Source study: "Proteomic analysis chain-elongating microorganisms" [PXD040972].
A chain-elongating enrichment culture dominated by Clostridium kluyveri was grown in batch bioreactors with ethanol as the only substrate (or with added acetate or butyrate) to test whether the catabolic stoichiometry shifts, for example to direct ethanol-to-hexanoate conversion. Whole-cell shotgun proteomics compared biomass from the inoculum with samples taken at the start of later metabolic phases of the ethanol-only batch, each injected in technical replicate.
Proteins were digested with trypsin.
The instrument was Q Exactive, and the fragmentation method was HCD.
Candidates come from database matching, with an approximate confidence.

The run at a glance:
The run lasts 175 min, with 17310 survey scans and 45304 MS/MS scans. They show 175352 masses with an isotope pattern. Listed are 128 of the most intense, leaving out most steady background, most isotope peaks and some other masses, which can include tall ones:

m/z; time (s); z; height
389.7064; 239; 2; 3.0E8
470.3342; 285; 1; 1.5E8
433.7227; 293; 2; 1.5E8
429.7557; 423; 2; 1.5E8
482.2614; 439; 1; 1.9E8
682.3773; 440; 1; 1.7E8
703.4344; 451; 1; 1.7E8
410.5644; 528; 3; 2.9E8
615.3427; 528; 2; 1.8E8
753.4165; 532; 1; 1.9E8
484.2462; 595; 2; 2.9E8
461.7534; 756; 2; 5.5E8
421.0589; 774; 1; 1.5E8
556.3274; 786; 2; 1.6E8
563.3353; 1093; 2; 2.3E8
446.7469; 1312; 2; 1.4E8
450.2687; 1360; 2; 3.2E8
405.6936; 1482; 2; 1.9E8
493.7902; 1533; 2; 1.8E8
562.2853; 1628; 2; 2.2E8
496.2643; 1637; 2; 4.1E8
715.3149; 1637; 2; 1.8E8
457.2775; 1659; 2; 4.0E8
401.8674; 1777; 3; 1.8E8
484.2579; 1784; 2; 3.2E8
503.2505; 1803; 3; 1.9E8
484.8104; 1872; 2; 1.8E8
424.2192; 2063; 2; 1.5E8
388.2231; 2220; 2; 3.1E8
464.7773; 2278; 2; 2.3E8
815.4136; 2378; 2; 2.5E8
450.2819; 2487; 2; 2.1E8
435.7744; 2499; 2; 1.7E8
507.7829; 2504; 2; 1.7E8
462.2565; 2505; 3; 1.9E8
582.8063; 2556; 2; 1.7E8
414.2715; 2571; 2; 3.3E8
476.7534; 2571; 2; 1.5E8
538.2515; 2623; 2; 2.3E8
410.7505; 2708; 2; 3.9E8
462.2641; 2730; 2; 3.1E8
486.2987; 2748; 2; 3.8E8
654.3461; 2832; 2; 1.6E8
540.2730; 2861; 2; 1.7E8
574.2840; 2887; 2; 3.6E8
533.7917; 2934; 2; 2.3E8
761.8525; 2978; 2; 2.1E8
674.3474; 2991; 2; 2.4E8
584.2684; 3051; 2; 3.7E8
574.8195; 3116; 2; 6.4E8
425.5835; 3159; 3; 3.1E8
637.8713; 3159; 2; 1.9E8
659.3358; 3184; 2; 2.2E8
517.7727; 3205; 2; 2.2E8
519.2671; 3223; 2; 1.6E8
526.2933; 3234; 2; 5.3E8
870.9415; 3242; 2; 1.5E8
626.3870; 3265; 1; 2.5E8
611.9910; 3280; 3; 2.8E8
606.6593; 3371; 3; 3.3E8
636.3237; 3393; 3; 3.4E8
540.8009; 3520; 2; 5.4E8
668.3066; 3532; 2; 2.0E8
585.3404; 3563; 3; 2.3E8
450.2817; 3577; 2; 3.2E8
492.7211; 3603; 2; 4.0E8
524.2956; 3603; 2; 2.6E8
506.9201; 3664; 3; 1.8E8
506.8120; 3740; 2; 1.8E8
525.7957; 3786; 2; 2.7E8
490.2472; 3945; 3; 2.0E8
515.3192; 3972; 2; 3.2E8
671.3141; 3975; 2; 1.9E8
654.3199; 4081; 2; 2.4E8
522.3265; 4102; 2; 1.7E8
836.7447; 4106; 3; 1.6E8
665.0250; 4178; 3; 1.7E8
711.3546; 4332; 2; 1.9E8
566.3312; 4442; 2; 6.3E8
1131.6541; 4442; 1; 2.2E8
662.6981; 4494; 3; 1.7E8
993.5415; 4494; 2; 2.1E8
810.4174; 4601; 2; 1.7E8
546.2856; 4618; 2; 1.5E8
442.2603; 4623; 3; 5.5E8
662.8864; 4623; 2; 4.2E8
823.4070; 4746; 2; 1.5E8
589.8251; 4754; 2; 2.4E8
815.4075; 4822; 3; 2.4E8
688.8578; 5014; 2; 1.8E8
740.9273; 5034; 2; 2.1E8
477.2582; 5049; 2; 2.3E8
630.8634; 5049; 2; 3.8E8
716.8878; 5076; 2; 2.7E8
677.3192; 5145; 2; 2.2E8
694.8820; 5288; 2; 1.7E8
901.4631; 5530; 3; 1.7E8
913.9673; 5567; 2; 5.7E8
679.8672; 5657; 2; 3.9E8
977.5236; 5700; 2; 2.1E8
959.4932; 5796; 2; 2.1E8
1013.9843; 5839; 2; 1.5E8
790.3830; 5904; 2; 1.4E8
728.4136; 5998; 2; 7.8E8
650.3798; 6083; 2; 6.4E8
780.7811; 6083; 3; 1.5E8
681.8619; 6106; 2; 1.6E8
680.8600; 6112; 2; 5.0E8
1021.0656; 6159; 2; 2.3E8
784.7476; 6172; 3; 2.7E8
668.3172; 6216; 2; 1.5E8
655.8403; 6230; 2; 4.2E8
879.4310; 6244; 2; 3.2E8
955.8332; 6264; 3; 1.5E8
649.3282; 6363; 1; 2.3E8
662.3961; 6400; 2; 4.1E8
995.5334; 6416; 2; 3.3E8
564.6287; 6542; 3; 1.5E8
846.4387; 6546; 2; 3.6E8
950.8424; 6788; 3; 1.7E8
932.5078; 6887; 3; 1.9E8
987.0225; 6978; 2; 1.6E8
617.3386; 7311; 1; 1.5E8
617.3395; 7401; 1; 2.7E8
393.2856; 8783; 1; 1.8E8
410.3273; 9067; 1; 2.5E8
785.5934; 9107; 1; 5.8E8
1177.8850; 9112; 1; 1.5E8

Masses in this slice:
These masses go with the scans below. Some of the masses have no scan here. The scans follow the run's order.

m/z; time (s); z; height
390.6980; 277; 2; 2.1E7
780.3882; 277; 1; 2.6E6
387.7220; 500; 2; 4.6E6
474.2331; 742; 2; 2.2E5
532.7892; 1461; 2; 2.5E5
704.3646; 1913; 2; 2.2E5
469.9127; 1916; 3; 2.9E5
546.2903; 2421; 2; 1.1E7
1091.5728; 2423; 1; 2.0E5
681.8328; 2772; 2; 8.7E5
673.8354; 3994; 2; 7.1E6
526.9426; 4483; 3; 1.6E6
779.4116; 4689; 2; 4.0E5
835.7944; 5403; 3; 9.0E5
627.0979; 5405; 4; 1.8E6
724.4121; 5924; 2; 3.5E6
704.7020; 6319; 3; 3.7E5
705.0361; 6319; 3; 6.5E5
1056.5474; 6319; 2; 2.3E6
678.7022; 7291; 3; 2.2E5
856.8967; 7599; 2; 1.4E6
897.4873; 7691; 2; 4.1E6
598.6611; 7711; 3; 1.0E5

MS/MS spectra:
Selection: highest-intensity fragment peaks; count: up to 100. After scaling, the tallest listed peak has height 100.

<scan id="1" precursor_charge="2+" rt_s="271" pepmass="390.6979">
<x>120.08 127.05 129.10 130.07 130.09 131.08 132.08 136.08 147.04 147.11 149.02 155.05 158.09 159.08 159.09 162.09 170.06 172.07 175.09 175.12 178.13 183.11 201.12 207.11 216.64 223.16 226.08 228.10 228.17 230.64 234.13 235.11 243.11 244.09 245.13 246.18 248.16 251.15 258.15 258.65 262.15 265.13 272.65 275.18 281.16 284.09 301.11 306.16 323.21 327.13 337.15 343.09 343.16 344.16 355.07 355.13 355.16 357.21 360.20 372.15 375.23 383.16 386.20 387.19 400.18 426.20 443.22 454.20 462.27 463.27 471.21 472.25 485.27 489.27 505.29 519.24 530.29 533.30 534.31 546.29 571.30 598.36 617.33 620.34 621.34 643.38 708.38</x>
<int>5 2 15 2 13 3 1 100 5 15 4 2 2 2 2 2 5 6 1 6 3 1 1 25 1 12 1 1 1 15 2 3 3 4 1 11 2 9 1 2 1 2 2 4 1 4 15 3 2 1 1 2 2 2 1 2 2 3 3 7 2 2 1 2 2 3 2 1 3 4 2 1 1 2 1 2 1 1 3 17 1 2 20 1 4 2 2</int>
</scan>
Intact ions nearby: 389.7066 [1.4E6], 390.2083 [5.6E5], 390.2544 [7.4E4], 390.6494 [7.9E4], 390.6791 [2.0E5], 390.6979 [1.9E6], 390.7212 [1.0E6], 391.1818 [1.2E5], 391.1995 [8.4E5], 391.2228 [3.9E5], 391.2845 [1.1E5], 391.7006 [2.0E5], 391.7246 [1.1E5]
Peptide: YAGNEVK, probability 0.99
Peak labels: [(147.11, "y1+"), (246.18, "y2+"), (489.27, "y4+"), (546.29, "y5+"), (617.33, "y6+"), (235.11, "b2+"), (129.10, "y1-H2O+"), (130.09, "y1-NH3+"), (228.17, "y2-H2O+"), (357.21, "y3-H2O+"), (207.11, "a2+"), (172.07, "int(GN)"), (226.08, "int(NE-H2O)"), (243.11, "int(AGN)"), (244.09, "int(NE)"), (301.11, "int(GNE)"), (372.15, "int(AGNE)"), (400.18, "int(GNEV)"), (136.08, "immonium Y")]

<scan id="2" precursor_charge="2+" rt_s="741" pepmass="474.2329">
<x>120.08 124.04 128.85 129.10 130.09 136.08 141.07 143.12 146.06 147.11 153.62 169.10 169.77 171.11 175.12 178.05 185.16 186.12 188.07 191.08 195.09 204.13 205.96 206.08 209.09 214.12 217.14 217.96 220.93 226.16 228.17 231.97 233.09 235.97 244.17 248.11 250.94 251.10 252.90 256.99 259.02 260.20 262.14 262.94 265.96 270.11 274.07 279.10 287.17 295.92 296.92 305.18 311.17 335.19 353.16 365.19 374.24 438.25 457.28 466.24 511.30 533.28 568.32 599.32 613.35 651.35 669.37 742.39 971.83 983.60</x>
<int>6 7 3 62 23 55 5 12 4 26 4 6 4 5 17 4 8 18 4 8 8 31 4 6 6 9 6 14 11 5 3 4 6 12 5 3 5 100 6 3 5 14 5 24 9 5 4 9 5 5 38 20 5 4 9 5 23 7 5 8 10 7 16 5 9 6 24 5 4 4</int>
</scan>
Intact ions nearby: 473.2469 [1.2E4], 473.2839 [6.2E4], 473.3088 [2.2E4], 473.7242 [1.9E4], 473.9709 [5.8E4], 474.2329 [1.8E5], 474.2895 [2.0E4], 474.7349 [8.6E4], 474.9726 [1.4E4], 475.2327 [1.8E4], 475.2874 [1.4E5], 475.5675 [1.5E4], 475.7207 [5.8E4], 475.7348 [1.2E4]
Peptide: DYTGHGIGK, probability 0.95
Peak labels: [(147.11, "y1+"), (204.13, "y2+"), (374.24, "y4+"), (511.30, "y5+"), (568.32, "y6+"), (669.37, "y7+"), (335.19, "y7++"), (279.10, "b2+"), (129.10, "y1-H2O+"), (130.09, "y1-NH3+"), (186.12, "y2-H2O+"), (651.35, "y7-H2O+"), (251.10, "a2+"), (353.16, "int(TGHG)"), (365.19, "int(GHGI)"), (136.08, "immonium Y")]

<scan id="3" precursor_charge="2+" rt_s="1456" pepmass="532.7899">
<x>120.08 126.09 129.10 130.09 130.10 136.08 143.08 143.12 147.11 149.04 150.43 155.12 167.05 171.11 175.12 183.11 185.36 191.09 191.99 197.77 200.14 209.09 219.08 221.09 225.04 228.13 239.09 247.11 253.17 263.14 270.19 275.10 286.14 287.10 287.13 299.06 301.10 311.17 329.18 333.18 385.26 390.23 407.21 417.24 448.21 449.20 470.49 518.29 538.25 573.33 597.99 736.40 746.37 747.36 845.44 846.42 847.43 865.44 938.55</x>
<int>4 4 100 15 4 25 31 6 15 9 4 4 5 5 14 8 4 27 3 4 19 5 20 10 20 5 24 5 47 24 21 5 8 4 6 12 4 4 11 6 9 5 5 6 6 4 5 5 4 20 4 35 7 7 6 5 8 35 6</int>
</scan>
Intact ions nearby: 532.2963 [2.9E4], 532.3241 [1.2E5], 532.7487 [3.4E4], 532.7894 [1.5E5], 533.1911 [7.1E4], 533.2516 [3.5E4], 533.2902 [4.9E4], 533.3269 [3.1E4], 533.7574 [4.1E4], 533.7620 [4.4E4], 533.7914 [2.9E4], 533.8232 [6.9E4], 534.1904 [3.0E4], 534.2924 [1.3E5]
Peptide: AKEYGVLER, probability 0.90
Peak labels: [(175.12, "y1+"), (417.24, "y3+"), (573.33, "y5+"), (736.40, "y6+"), (865.44, "y7+"), (200.14, "b2+"), (329.18, "b3+"), (287.13, "y2-NH3+"), (847.43, "y7-H2O+"), (183.11, "b2-NH3+"), (311.17, "b3-H2O+"), (449.20, "int(EYGV)"), (136.08, "immonium Y")]

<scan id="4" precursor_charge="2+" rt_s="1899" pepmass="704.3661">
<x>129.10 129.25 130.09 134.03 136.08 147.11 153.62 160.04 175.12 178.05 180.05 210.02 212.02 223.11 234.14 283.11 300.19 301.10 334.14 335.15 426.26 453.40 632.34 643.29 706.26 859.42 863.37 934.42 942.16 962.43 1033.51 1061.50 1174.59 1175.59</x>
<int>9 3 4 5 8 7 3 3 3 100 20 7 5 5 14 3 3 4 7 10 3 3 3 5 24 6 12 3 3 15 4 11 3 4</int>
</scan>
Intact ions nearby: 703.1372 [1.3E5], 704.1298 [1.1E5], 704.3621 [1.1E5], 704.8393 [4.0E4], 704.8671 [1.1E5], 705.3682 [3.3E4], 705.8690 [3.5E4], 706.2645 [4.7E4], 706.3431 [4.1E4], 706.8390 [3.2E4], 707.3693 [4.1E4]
Peptide: RQNEDGYVVLSK, probability 0.99
Peak labels: [(147.11, "y1+"), (234.14, "y2+"), (863.37, "b7+"), (962.43, "b8+"), (1061.50, "b9+"), (1174.59, "b10+"), (129.10, "y1-H2O+"), (130.09, "y1-NH3+"), (1033.51, "a9+"), (300.19, "int(VLS)"), (136.08, "immonium Y"), (1175.59, "b10+ iso1")]

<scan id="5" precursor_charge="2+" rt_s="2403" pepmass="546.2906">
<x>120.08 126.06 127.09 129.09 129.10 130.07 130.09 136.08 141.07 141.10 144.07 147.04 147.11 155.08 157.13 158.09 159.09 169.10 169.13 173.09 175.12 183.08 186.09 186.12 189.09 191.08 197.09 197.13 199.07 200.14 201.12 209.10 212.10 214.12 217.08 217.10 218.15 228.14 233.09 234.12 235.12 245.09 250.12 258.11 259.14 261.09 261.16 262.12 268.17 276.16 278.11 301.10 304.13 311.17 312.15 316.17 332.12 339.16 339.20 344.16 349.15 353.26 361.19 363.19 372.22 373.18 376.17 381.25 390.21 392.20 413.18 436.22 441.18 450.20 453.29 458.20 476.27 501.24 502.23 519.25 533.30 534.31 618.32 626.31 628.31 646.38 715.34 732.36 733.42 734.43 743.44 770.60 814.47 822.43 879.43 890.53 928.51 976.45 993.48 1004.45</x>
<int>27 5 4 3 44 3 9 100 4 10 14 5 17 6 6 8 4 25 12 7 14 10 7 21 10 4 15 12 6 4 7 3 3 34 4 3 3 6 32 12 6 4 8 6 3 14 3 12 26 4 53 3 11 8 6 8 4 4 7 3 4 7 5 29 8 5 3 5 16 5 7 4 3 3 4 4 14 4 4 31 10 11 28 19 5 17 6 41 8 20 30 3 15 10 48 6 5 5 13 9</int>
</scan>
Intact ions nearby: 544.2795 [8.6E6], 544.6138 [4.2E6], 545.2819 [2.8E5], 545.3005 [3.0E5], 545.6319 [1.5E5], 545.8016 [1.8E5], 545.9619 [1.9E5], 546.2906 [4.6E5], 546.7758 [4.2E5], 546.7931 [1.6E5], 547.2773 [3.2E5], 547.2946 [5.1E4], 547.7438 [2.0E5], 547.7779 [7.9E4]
Peptide: YNAPVAISEK, probability 0.99
Peak labels: [(147.11, "y1+"), (363.19, "y3+"), (476.27, "y4+"), (646.38, "y6+"), (743.44, "y7+"), (372.22, "y7++"), (814.47, "y8+"), (928.51, "y9+"), (278.11, "b2+"), (349.15, "b3+"), (129.10, "y1-H2O+"), (130.09, "y1-NH3+"), (261.09, "b2-NH3+"), (332.12, "b3-NH3+"), (250.12, "a2+"), (268.17, "int(APV)"), (339.20, "int(APVA)"), (381.25, "int(PVAI)"), (136.08, "immonium Y")]

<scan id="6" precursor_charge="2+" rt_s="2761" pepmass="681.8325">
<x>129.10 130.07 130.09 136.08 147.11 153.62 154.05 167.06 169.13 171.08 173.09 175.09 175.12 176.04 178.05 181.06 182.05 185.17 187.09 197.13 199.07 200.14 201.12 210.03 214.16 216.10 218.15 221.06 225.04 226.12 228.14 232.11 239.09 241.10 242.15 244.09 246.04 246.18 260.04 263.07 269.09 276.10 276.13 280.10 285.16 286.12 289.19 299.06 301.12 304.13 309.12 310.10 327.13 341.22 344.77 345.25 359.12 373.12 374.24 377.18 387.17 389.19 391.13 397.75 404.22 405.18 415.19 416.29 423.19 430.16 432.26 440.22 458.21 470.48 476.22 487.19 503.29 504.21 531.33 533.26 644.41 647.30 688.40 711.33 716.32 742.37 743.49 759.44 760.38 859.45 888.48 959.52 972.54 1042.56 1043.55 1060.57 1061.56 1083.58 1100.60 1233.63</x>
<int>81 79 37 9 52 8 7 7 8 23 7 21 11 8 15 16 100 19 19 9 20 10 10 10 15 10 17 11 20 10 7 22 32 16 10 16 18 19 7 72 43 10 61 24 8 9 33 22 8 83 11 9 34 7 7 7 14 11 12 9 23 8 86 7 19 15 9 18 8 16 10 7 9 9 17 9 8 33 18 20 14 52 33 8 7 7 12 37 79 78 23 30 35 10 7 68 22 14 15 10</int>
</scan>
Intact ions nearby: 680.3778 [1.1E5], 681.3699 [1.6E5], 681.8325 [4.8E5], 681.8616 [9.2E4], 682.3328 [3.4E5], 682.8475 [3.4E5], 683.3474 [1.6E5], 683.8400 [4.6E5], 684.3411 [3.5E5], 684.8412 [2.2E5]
Peptide: DM[Oxidation]QLVINEDAAK, probability 0.99
Peak labels: [(147.11, "y1+"), (218.15, "y2+"), (289.19, "y3+"), (404.22, "y4+"), (533.26, "y5+"), (647.30, "y6+"), (760.38, "y7+"), (859.45, "y8+"), (972.54, "y9+"), (1100.60, "y10+"), (263.07, "b2+"), (391.13, "b3+"), (504.21, "b4+"), (129.10, "y1-H2O+"), (130.09, "y1-NH3+"), (200.14, "y2-H2O+"), (201.12, "y2-NH3+"), (742.37, "y7-H2O+"), (199.07, "b2-CH4SO+"), (327.13, "b3-CH4SO+"), (373.12, "b3-H2O+"), (440.22, "b4-CH4SO+"), (487.19, "b4-NH3+"), (476.22, "a4+"), (341.22, "int(QLV)"), (359.12, "int(NED)"), (389.19, "int(M[Oxidation]QL)"), (430.16, "int(NEDA)")]

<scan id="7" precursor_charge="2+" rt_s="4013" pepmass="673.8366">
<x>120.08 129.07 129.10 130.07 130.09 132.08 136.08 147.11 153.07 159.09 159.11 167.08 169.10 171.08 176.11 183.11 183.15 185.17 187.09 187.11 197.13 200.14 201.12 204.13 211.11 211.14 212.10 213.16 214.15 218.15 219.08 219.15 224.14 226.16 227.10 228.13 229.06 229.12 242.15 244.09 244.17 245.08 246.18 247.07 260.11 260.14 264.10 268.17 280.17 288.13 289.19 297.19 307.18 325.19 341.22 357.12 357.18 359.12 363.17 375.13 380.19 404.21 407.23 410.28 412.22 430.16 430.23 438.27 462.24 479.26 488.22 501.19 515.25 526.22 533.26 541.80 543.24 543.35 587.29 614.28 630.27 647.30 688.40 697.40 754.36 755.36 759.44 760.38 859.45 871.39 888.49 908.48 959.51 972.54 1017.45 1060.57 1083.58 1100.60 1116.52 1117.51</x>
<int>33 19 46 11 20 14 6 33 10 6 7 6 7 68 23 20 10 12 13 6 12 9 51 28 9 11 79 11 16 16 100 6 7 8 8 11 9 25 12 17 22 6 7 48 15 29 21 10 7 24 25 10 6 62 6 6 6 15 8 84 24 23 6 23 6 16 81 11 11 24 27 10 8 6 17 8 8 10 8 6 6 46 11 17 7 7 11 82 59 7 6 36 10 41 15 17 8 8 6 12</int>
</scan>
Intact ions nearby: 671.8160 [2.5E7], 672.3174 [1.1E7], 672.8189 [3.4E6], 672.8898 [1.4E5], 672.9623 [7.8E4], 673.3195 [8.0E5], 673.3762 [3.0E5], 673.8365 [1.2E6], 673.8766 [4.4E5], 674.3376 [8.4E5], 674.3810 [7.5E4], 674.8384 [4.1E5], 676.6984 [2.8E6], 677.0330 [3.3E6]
Against scan 6, the neutral mass is about 15.99 Da lighter. Shared peaks include that scan's y3+, y4+, y5+, y6+, y7+, y8+, y9+ and y10+. Shifted by that mass: scan 6's b2+ to 247.07, b3+ to 375.13, b4+ to 488.22.
Peptide: DMQLVINEDAAK, probability 0.99
Peak labels: [(147.11, "y1+"), (218.15, "y2+"), (289.19, "y3+"), (404.21, "y4+"), (533.26, "y5+"), (647.30, "y6+"), (760.38, "y7+"), (859.45, "y8+"), (430.23, "y8++"), (972.54, "y9+"), (1100.60, "y10+"), (247.07, "b2+"), (375.13, "b3+"), (488.22, "b4+"), (587.29, "b5+"), (129.10, "y1-H2O+"), (130.09, "y1-NH3+"), (200.14, "y2-H2O+"), (201.12, "y2-NH3+"), (515.25, "y5-H2O+"), (630.27, "y6-NH3+"), (1083.58, "y10-NH3+"), (541.80, "y10-H2O++"), (229.06, "b2-H2O+"), (357.12, "b3-H2O+"), (219.08, "a2+"), (185.17, "int(LV-CO)"), (213.16, "int(LV)"), (214.15, "int(QL-CO)"), (228.13, "int(IN)"), (242.15, "int(QL)"), (244.09, "int(NE)"), (245.08, "int(ED)"), (260.11, "int(MQ)"), (341.22, "int(QLV)"), (357.18, "int(INE)"), (359.12, "int(NED)"), (430.16, "int(NEDA)")]

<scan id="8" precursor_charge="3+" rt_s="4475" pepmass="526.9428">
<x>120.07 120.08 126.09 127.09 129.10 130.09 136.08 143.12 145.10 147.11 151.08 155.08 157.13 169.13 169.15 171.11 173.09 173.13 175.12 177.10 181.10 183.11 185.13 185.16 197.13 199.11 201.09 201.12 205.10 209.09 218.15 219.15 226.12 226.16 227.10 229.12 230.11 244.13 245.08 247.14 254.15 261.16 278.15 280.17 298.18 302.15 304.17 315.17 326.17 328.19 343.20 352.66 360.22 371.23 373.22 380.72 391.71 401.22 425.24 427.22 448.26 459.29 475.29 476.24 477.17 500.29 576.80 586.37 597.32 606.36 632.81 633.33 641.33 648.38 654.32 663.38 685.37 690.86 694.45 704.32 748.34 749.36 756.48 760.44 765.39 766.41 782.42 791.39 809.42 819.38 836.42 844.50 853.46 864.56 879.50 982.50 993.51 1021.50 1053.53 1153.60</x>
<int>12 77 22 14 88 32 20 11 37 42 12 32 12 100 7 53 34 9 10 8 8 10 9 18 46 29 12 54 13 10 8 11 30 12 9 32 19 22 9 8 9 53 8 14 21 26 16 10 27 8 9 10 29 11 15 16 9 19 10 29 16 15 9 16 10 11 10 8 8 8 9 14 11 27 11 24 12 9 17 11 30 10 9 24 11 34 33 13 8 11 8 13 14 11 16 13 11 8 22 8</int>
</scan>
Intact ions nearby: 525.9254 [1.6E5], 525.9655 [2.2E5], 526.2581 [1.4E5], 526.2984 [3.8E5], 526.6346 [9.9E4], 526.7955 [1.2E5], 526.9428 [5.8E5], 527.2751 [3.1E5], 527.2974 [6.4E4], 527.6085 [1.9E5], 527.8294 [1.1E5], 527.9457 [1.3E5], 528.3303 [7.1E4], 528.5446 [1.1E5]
Peptide: TPVEVAEAPGFVVNK + a sodium ion in place of a proton (+21.982 Da) (site open), probability 0.90
Peak labels: [(147.11, "y1+"), (261.16, "y2+"), (360.22, "y3+"), (459.29, "y4+"), (606.36, "y5+"), (663.38, "y6+"), (760.44, "y7+"), (380.72, "y7++"), (982.50, "y9+"), (1053.53, "y10+"), (576.80, "y11++"), (641.33, "y12++"), (690.86, "y13++"), (199.11, "b2+"), (298.18, "b3+"), (427.22, "b4+"), (597.32, "b6+"), (748.34, "b7+"), (819.38, "b8+"), (129.10, "y1-H2O+"), (130.09, "y1-NH3+"), (244.13, "y2-NH3+"), (343.20, "y3-NH3+"), (632.81, "y12-NH3++"), (181.10, "b2-H2O+"), (280.17, "b3-H2O+"), (171.11, "a2+"), (791.39, "a8+"), (226.12, "int(APG)"), (302.15, "int(PGF)"), (304.17, "int(GFV)"), (326.17, "int(PVE)"), (328.19, "int(VEV)"), (401.22, "int(PGFV)"), (425.24, "int(PVEV)"), (500.29, "int(PGFVV)"), (120.08, "immonium F")]

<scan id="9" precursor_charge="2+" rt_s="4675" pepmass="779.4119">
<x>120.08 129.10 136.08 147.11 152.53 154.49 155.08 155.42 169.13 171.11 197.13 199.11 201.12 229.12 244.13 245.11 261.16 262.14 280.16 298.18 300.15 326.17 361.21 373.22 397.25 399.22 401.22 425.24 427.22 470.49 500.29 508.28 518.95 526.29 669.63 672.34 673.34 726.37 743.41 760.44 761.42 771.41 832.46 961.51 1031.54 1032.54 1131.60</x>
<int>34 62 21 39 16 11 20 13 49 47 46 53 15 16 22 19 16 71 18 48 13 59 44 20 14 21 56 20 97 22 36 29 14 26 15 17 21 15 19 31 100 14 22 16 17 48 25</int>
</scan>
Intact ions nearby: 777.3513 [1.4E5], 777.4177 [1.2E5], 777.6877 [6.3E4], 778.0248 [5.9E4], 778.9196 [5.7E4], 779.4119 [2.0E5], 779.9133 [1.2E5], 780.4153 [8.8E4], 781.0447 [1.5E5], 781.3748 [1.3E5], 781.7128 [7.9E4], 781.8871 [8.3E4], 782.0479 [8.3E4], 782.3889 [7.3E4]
Against scan 8, this peptide measures about 21.00 Da lighter. The peaks in common include scan 8's b2+, b3+, b4+ and y1+. Shifted by that mass: that scan's y9+ to 961.51, y10+ to 1032.54.
Peptide: TPVEVAEAPGFVVN[Deamidated]K, probability 0.98
Peak labels: [(147.11, "y1+"), (262.14, "y2+"), (361.21, "y3+"), (761.42, "y7+"), (832.46, "y8+"), (961.51, "y9+"), (1032.54, "y10+"), (1131.60, "y11+"), (199.11, "b2+"), (298.18, "b3+"), (427.22, "b4+"), (526.29, "b5+"), (726.37, "b7+"), (129.10, "y1-H2O+"), (244.13, "y2-H2O+"), (245.11, "y2-NH3+"), (280.16, "b3-H2O+"), (508.28, "b5-H2O+"), (171.11, "a2+"), (399.22, "a4+"), (155.08, "int(PG)"), (169.13, "int(PV-CO)"), (197.13, "int(PV)"), (201.12, "int(VE-CO)"), (229.12, "int(VE)"), (300.15, "int(EVA)"), (326.17, "int(PVE)"), (401.22, "int(PGFV)"), (425.24, "int(PVEV)"), (500.29, "int(PGFVV)"), (120.08, "immonium F")]

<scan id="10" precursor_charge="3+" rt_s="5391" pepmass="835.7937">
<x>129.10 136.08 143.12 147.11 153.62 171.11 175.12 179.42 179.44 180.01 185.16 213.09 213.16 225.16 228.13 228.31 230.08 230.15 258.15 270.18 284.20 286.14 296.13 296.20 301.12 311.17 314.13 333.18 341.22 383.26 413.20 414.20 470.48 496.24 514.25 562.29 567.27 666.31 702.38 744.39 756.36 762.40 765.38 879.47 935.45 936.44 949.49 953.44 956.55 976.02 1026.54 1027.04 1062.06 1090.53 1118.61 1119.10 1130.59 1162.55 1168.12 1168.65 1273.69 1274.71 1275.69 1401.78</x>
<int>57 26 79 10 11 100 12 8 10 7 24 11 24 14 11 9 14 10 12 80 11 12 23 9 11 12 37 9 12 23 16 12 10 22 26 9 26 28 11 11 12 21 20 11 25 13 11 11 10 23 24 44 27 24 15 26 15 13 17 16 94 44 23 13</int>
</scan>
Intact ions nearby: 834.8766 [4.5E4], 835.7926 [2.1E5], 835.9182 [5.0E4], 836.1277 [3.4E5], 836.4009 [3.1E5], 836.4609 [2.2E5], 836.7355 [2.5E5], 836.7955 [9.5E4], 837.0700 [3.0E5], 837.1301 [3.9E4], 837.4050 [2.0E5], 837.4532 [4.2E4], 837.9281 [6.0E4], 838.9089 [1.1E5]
Peptide: AVVLATGVEYTKPLKGEQEFLGR, probability 0.90
Peak labels: [(175.12, "y1+"), (311.17, "y5++"), (935.45, "y8+"), (1273.69, "y11+"), (1401.78, "y12+"), (976.02, "y17++"), (1026.54, "y18++"), (1062.06, "y19++"), (1118.61, "y20++"), (1168.12, "y21++"), (171.11, "b2+"), (270.18, "b3+"), (383.26, "b4+"), (143.12, "a2+"), (185.16, "int(VL-CO)"), (213.16, "int(VL)"), (230.15, "int(TK)"), (258.15, "int(TGV)"), (284.20, "int(VLA)"), (286.14, "int(GVE)"), (136.08, "immonium Y"), (1027.04, "y18++ iso1"), (1119.10, "y20++ iso1")]

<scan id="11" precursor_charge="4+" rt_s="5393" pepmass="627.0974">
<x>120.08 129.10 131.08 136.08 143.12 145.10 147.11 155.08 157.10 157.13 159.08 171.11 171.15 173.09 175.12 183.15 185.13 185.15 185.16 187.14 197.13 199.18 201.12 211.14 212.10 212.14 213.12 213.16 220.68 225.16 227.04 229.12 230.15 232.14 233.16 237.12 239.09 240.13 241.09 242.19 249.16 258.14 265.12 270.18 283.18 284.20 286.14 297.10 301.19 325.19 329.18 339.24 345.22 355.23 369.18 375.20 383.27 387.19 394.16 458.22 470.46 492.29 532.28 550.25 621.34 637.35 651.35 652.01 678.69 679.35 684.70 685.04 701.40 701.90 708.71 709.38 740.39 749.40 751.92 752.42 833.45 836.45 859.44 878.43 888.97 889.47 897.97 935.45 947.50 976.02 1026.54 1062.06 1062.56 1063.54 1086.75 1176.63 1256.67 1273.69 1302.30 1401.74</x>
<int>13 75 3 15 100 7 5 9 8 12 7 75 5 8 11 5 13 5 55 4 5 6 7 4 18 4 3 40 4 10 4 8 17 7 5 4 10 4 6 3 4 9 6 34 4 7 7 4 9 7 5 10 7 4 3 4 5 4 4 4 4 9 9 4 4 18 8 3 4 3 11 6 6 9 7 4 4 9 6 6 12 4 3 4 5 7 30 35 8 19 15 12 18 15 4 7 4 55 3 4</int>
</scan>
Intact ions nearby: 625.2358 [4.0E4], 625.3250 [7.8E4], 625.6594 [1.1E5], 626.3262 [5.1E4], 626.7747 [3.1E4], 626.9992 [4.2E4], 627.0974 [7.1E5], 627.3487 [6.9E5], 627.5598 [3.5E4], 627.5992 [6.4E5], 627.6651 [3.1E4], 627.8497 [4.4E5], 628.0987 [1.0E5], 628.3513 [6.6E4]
Same neutral mass as scan 10, in a different charge state and at about the same time. Shared peaks include scan 10's b3+, b4+, y1+, y8+, y11+, y17++, y18++ and y19++.
Peptide: AVVLATGVEYTKPLKGEQEFLGR, probability 0.99
Peak labels: [(175.12, "y1+"), (232.14, "y2+"), (345.22, "y3+"), (492.29, "y4+"), (621.34, "y5+"), (749.40, "y6+"), (375.20, "y6++"), (878.43, "y7+"), (935.45, "y8+"), (1063.54, "y9+"), (532.28, "y9++"), (1176.63, "y10+"), (1273.69, "y11+"), (637.35, "y11++"), (701.40, "y12++"), (751.92, "y13++"), (833.45, "y14++"), (897.97, "y15++"), (947.50, "y16++"), (976.02, "y17++"), (1026.54, "y18++"), (684.70, "y18+++"), (1062.06, "y19++"), (171.11, "b2+"), (270.18, "b3+"), (383.27, "b4+"), (1256.67, "y11-NH3+"), (888.97, "y15-H2O++"), (889.47, "y15-NH3++"), (143.12, "a2+"), (242.19, "a3+"), (129.10, "int(GV-CO)"), (131.08, "int(TG-CO)"), (145.10, "int(AT-CO)"), (155.08, "int(AT-H2O)"), (157.10, "int(GV)"), (157.13, "int(LA-CO)"), (159.08, "int(TG)"), (173.09, "int(AT)"), (183.15, "int(PL-CO)"), (185.13, "int(LA)"), (185.16, "int(VL-CO)"), (201.12, "int(VE-CO)"), (211.14, "int(PL)"), (212.14, "int(TK-H2O)"), (213.16, "int(VL)"), (229.12, "int(VE)"), (230.15, "int(TK)"), (237.12, "int(YT-CO)"), (240.13, "int(TGV-H2O)"), (258.14, "int(TGV)"), (265.12, "int(YT)"), (284.20, "int(VLA)"), (286.14, "int(GVE)"), (329.18, "int(ATGV)"), (339.24, "int(KPL)"), (387.19, "int(TGVE)"), (394.16, "int(EYT)"), (120.08, "immonium F"), (136.08, "immonium Y"), (701.90, "y12++ iso1"), (752.42, "y13++ iso1"), (1062.56, "y19++ iso1")]

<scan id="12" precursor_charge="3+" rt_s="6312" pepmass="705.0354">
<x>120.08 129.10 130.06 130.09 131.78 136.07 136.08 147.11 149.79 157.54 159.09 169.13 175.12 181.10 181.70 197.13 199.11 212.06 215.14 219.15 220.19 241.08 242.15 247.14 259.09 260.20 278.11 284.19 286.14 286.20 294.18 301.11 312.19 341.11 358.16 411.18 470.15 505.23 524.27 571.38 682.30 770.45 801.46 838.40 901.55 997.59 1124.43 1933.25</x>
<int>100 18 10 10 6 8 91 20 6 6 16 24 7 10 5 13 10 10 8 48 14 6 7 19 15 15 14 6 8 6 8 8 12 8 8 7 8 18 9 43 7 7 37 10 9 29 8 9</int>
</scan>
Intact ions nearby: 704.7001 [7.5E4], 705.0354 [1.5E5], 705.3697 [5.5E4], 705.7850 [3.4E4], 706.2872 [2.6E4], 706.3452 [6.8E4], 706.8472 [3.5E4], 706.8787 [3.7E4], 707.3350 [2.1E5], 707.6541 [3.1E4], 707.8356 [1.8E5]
Peptide: FVEEIGYYNPVTEPTIIK as its M+1 isotope, probability 0.90
Peak labels: [(147.11, "y1+"), (260.20, "y2+"), (571.38, "y5+"), (286.20, "y5++"), (801.46, "y7+"), (997.59, "y9+"), (247.14, "b2+"), (505.23, "b4+"), (838.40, "b7+"), (129.10, "y1-H2O+"), (130.09, "y1-NH3+"), (219.15, "a2+"), (169.13, "int(PV-CO)"), (181.10, "int(PT-H2O)"), (197.13, "int(PV)"), (199.11, "int(PT)"), (215.14, "int(TI)"), (241.08, "int(EE-H2O)"), (259.09, "int(EE)"), (278.11, "int(YN)"), (294.18, "int(PTI-H2O)"), (312.19, "int(PTI)"), (358.16, "int(VEE)"), (524.27, "int(PVTEP)"), (120.08, "immonium F"), (136.08, "immonium Y")]

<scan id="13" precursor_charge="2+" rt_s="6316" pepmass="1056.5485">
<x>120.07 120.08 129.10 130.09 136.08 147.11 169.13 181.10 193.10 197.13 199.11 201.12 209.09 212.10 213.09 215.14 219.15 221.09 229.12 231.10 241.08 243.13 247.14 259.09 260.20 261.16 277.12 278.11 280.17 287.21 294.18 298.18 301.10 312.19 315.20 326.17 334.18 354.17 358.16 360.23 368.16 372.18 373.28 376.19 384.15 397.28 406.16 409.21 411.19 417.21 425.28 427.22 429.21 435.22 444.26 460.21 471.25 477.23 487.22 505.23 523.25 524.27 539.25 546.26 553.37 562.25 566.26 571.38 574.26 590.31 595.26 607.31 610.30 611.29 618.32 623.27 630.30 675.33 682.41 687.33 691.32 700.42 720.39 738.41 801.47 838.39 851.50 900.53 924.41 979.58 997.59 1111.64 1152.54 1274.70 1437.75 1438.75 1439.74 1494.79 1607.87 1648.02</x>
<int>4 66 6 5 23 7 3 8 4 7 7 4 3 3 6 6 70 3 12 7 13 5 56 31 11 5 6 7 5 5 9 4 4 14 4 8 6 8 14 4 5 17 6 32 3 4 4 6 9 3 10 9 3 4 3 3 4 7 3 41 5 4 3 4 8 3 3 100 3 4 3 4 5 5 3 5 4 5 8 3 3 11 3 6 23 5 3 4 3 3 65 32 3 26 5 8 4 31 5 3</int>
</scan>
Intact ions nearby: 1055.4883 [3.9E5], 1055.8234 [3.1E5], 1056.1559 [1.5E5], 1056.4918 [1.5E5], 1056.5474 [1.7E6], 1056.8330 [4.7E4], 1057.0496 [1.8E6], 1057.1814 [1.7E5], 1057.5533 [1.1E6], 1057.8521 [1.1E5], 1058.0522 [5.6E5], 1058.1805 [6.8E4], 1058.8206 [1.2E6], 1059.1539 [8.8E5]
Peptide: FVEEIGYYNPVTEPTIIK, probability 0.99
Peak labels: [(147.11, "y1+"), (260.20, "y2+"), (373.28, "y3+"), (571.38, "y5+"), (700.42, "y6+"), (801.47, "y7+"), (900.53, "y8+"), (997.59, "y9+"), (1111.64, "y10+"), (1274.70, "y11+"), (1437.75, "y12+"), (1494.79, "y13+"), (1607.87, "y14+"), (247.14, "b2+"), (376.19, "b3+"), (505.23, "b4+"), (618.32, "b5+"), (675.33, "b6+"), (838.39, "b7+"), (129.10, "y1-H2O+"), (130.09, "y1-NH3+"), (553.37, "y5-H2O+"), (682.41, "y6-H2O+"), (979.58, "y9-H2O+"), (487.22, "b4-H2O+"), (219.15, "a2+"), (477.23, "a4+"), (169.13, "int(PV-CO)"), (181.10, "int(PT-H2O)"), (193.10, "int(GY-CO)"), (197.13, "int(PV)"), (199.11, "int(PT)"), (201.12, "int(VT)"), (212.10, "int(NP)"), (213.09, "int(TE-H2O)"), (215.14, "int(TI)"), (221.09, "int(GY)"), (229.12, "int(VE)"), (231.10, "int(TE)"), (241.08, "int(EE-H2O)"), (243.13, "int(EI)"), (259.09, "int(EE)"), (278.11, "int(YN)"), (280.17, "int(PVT-H2O)"), (294.18, "int(PTI-H2O)"), (298.18, "int(PVT)"), (312.19, "int(PTI)"), (334.18, "int(IGY)"), (354.17, "int(EEI-H2O)"), (358.16, "int(VEE)"), (372.18, "int(EEI)"), (384.15, "int(GYY)"), (425.28, "int(PTII)"), (427.22, "int(PVTE)"), (471.25, "int(VEEI)"), (524.27, "int(PVTEP)"), (120.08, "immonium F"), (136.08, "immonium Y"), (1438.75, "y12+ iso1")]

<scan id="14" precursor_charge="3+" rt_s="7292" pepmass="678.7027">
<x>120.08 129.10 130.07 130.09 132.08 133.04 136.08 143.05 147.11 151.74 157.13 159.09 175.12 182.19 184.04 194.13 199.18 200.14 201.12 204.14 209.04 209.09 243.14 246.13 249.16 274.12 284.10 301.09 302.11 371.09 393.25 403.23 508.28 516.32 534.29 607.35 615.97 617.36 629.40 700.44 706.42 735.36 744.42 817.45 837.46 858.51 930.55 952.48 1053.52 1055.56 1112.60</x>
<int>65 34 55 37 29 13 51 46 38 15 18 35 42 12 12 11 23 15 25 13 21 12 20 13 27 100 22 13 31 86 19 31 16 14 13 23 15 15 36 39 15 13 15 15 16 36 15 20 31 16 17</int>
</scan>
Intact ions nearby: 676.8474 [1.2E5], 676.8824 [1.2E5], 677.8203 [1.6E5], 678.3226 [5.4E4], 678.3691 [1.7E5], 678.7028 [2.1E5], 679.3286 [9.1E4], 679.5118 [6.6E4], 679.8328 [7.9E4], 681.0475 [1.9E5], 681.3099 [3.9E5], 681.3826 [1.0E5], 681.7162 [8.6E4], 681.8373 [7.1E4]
Peptide: none found

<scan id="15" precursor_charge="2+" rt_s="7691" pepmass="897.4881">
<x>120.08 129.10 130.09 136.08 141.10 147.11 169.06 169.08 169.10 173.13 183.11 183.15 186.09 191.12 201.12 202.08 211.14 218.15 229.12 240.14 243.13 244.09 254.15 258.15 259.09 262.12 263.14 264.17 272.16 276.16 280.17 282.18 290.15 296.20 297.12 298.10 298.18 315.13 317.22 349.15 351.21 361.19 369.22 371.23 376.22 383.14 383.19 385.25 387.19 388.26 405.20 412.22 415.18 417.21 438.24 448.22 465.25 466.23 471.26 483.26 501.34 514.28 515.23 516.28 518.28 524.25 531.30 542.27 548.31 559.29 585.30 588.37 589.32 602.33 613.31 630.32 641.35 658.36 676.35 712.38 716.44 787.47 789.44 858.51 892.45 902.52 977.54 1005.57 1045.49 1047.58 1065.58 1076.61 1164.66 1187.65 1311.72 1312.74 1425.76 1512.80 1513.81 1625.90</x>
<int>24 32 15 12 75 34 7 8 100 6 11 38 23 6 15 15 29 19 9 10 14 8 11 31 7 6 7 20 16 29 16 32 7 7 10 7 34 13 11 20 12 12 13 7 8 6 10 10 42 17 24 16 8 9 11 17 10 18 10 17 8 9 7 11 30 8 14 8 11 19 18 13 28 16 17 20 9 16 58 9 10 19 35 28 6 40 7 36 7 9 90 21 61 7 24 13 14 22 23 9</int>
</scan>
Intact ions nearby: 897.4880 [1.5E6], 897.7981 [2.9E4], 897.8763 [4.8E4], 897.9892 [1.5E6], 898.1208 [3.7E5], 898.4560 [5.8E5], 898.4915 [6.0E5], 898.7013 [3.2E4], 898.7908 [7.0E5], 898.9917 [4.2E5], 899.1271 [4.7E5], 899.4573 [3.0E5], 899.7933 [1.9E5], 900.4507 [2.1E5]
Peptide: APLSNFVYLLSAIEEK, probability 0.99
Peak labels: [(147.11, "y1+"), (276.16, "y2+"), (405.20, "y3+"), (518.28, "y4+"), (589.32, "y5+"), (676.35, "y6+"), (789.44, "y7+"), (902.52, "y8+"), (1065.58, "y9+"), (1164.66, "y10+"), (1311.72, "y11+"), (1425.76, "y12+"), (1512.80, "y13+"), (1625.90, "y14+"), (169.10, "b2+"), (282.18, "b3+"), (369.22, "b4+"), (483.26, "b5+"), (630.32, "b6+"), (892.45, "b8+"), (129.10, "y1-H2O+"), (130.09, "y1-NH3+"), (258.15, "y2-H2O+"), (387.19, "y3-H2O+"), (1047.58, "y9-H2O+"), (264.17, "b3-H2O+"), (351.21, "b4-H2O+"), (465.25, "b5-H2O+"), (466.23, "b5-NH3+"), (613.31, "b6-NH3+"), (1187.65, "b11-H2O+"), (141.10, "a2+"), (602.33, "a6+"), (173.13, "int(LS-CO)"), (183.11, "int(LS-H2O)"), (183.15, "int(PL-CO)"), (201.12, "int(LS)"), (202.08, "int(SN)"), (211.14, "int(PL)"), (243.13, "int(IE)"), (254.15, "int(LSA-H2O)"), (259.09, "int(EE)"), (262.12, "int(NF)"), (263.14, "int(VY)"), (272.16, "int(LSA)"), (280.17, "int(PLS-H2O)"), (298.18, "int(PLS)"), (349.15, "int(SNF)"), (361.19, "int(NFV)"), (376.22, "int(VYL)"), (385.25, "int(LLSA)"), (412.22, "int(PLSN)"), (448.22, "int(SNFV)"), (524.25, "int(NFVY)"), (559.29, "int(PLSNF)"), (658.36, "int(PLSNFV)"), (120.08, "immonium F"), (136.08, "immonium Y"), (1513.81, "y13+ iso1")]

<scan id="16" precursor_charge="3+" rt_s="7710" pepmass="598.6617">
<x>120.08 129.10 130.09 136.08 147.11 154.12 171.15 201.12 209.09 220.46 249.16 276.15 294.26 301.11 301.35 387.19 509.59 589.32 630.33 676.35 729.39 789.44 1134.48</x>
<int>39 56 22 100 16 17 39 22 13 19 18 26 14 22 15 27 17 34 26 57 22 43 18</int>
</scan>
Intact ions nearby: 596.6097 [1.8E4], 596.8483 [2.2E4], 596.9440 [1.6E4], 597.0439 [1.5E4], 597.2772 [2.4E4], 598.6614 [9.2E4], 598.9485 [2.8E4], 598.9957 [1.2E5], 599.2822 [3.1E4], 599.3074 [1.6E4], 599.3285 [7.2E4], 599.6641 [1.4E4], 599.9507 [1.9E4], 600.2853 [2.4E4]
The same neutral mass as scan 15, in a different charge state and at about the same time. The peaks in common include scan 15's b6+, y1+, y2+, y5+, y6+ and y7+.
Peptide: APLSNFVYLLSAIEEK, probability 0.90
Peak labels: [(147.11, "y1+"), (276.15, "y2+"), (589.32, "y5+"), (676.35, "y6+"), (789.44, "y7+"), (630.33, "b6+"), (729.39, "b7+"), (129.10, "y1-H2O+"), (130.09, "y1-NH3+"), (387.19, "y3-H2O+"), (201.12, "int(LS)"), (120.08, "immonium F"), (136.08, "immonium Y")]

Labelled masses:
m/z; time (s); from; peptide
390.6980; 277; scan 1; YAGNEVK
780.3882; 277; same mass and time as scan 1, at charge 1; YAGNEVK
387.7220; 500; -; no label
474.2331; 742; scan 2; DYTGHGIGK
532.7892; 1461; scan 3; AKEYGVLER
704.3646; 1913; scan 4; RQNEDGYVVLSK
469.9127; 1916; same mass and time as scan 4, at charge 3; RQNEDGYVVLSK
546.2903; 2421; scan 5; YNAPVAISEK
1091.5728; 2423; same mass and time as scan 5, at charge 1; YNAPVAISEK
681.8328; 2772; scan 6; DM[Oxidation]QLVINEDAAK
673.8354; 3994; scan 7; DMQLVINEDAAK
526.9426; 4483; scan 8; TPVEVAEAPGFVVNK with a sodium ion in place of a proton (+21.982 Da) (unlocalised)
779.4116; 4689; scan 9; TPVEVAEAPGFVVN[Deamidated]K
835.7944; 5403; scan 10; AVVLATGVEYTKPLKGEQEFLGR
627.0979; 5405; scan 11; AVVLATGVEYTKPLKGEQEFLGR
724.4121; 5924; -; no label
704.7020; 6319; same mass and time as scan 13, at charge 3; FVEEIGYYNPVTEPTIIK
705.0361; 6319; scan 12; FVEEIGYYNPVTEPTIIK as its M+1 isotope
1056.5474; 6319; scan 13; FVEEIGYYNPVTEPTIIK
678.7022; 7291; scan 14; no label
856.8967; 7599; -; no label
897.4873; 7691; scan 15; APLSNFVYLLSAIEEK
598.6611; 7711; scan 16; APLSNFVYLLSAIEEK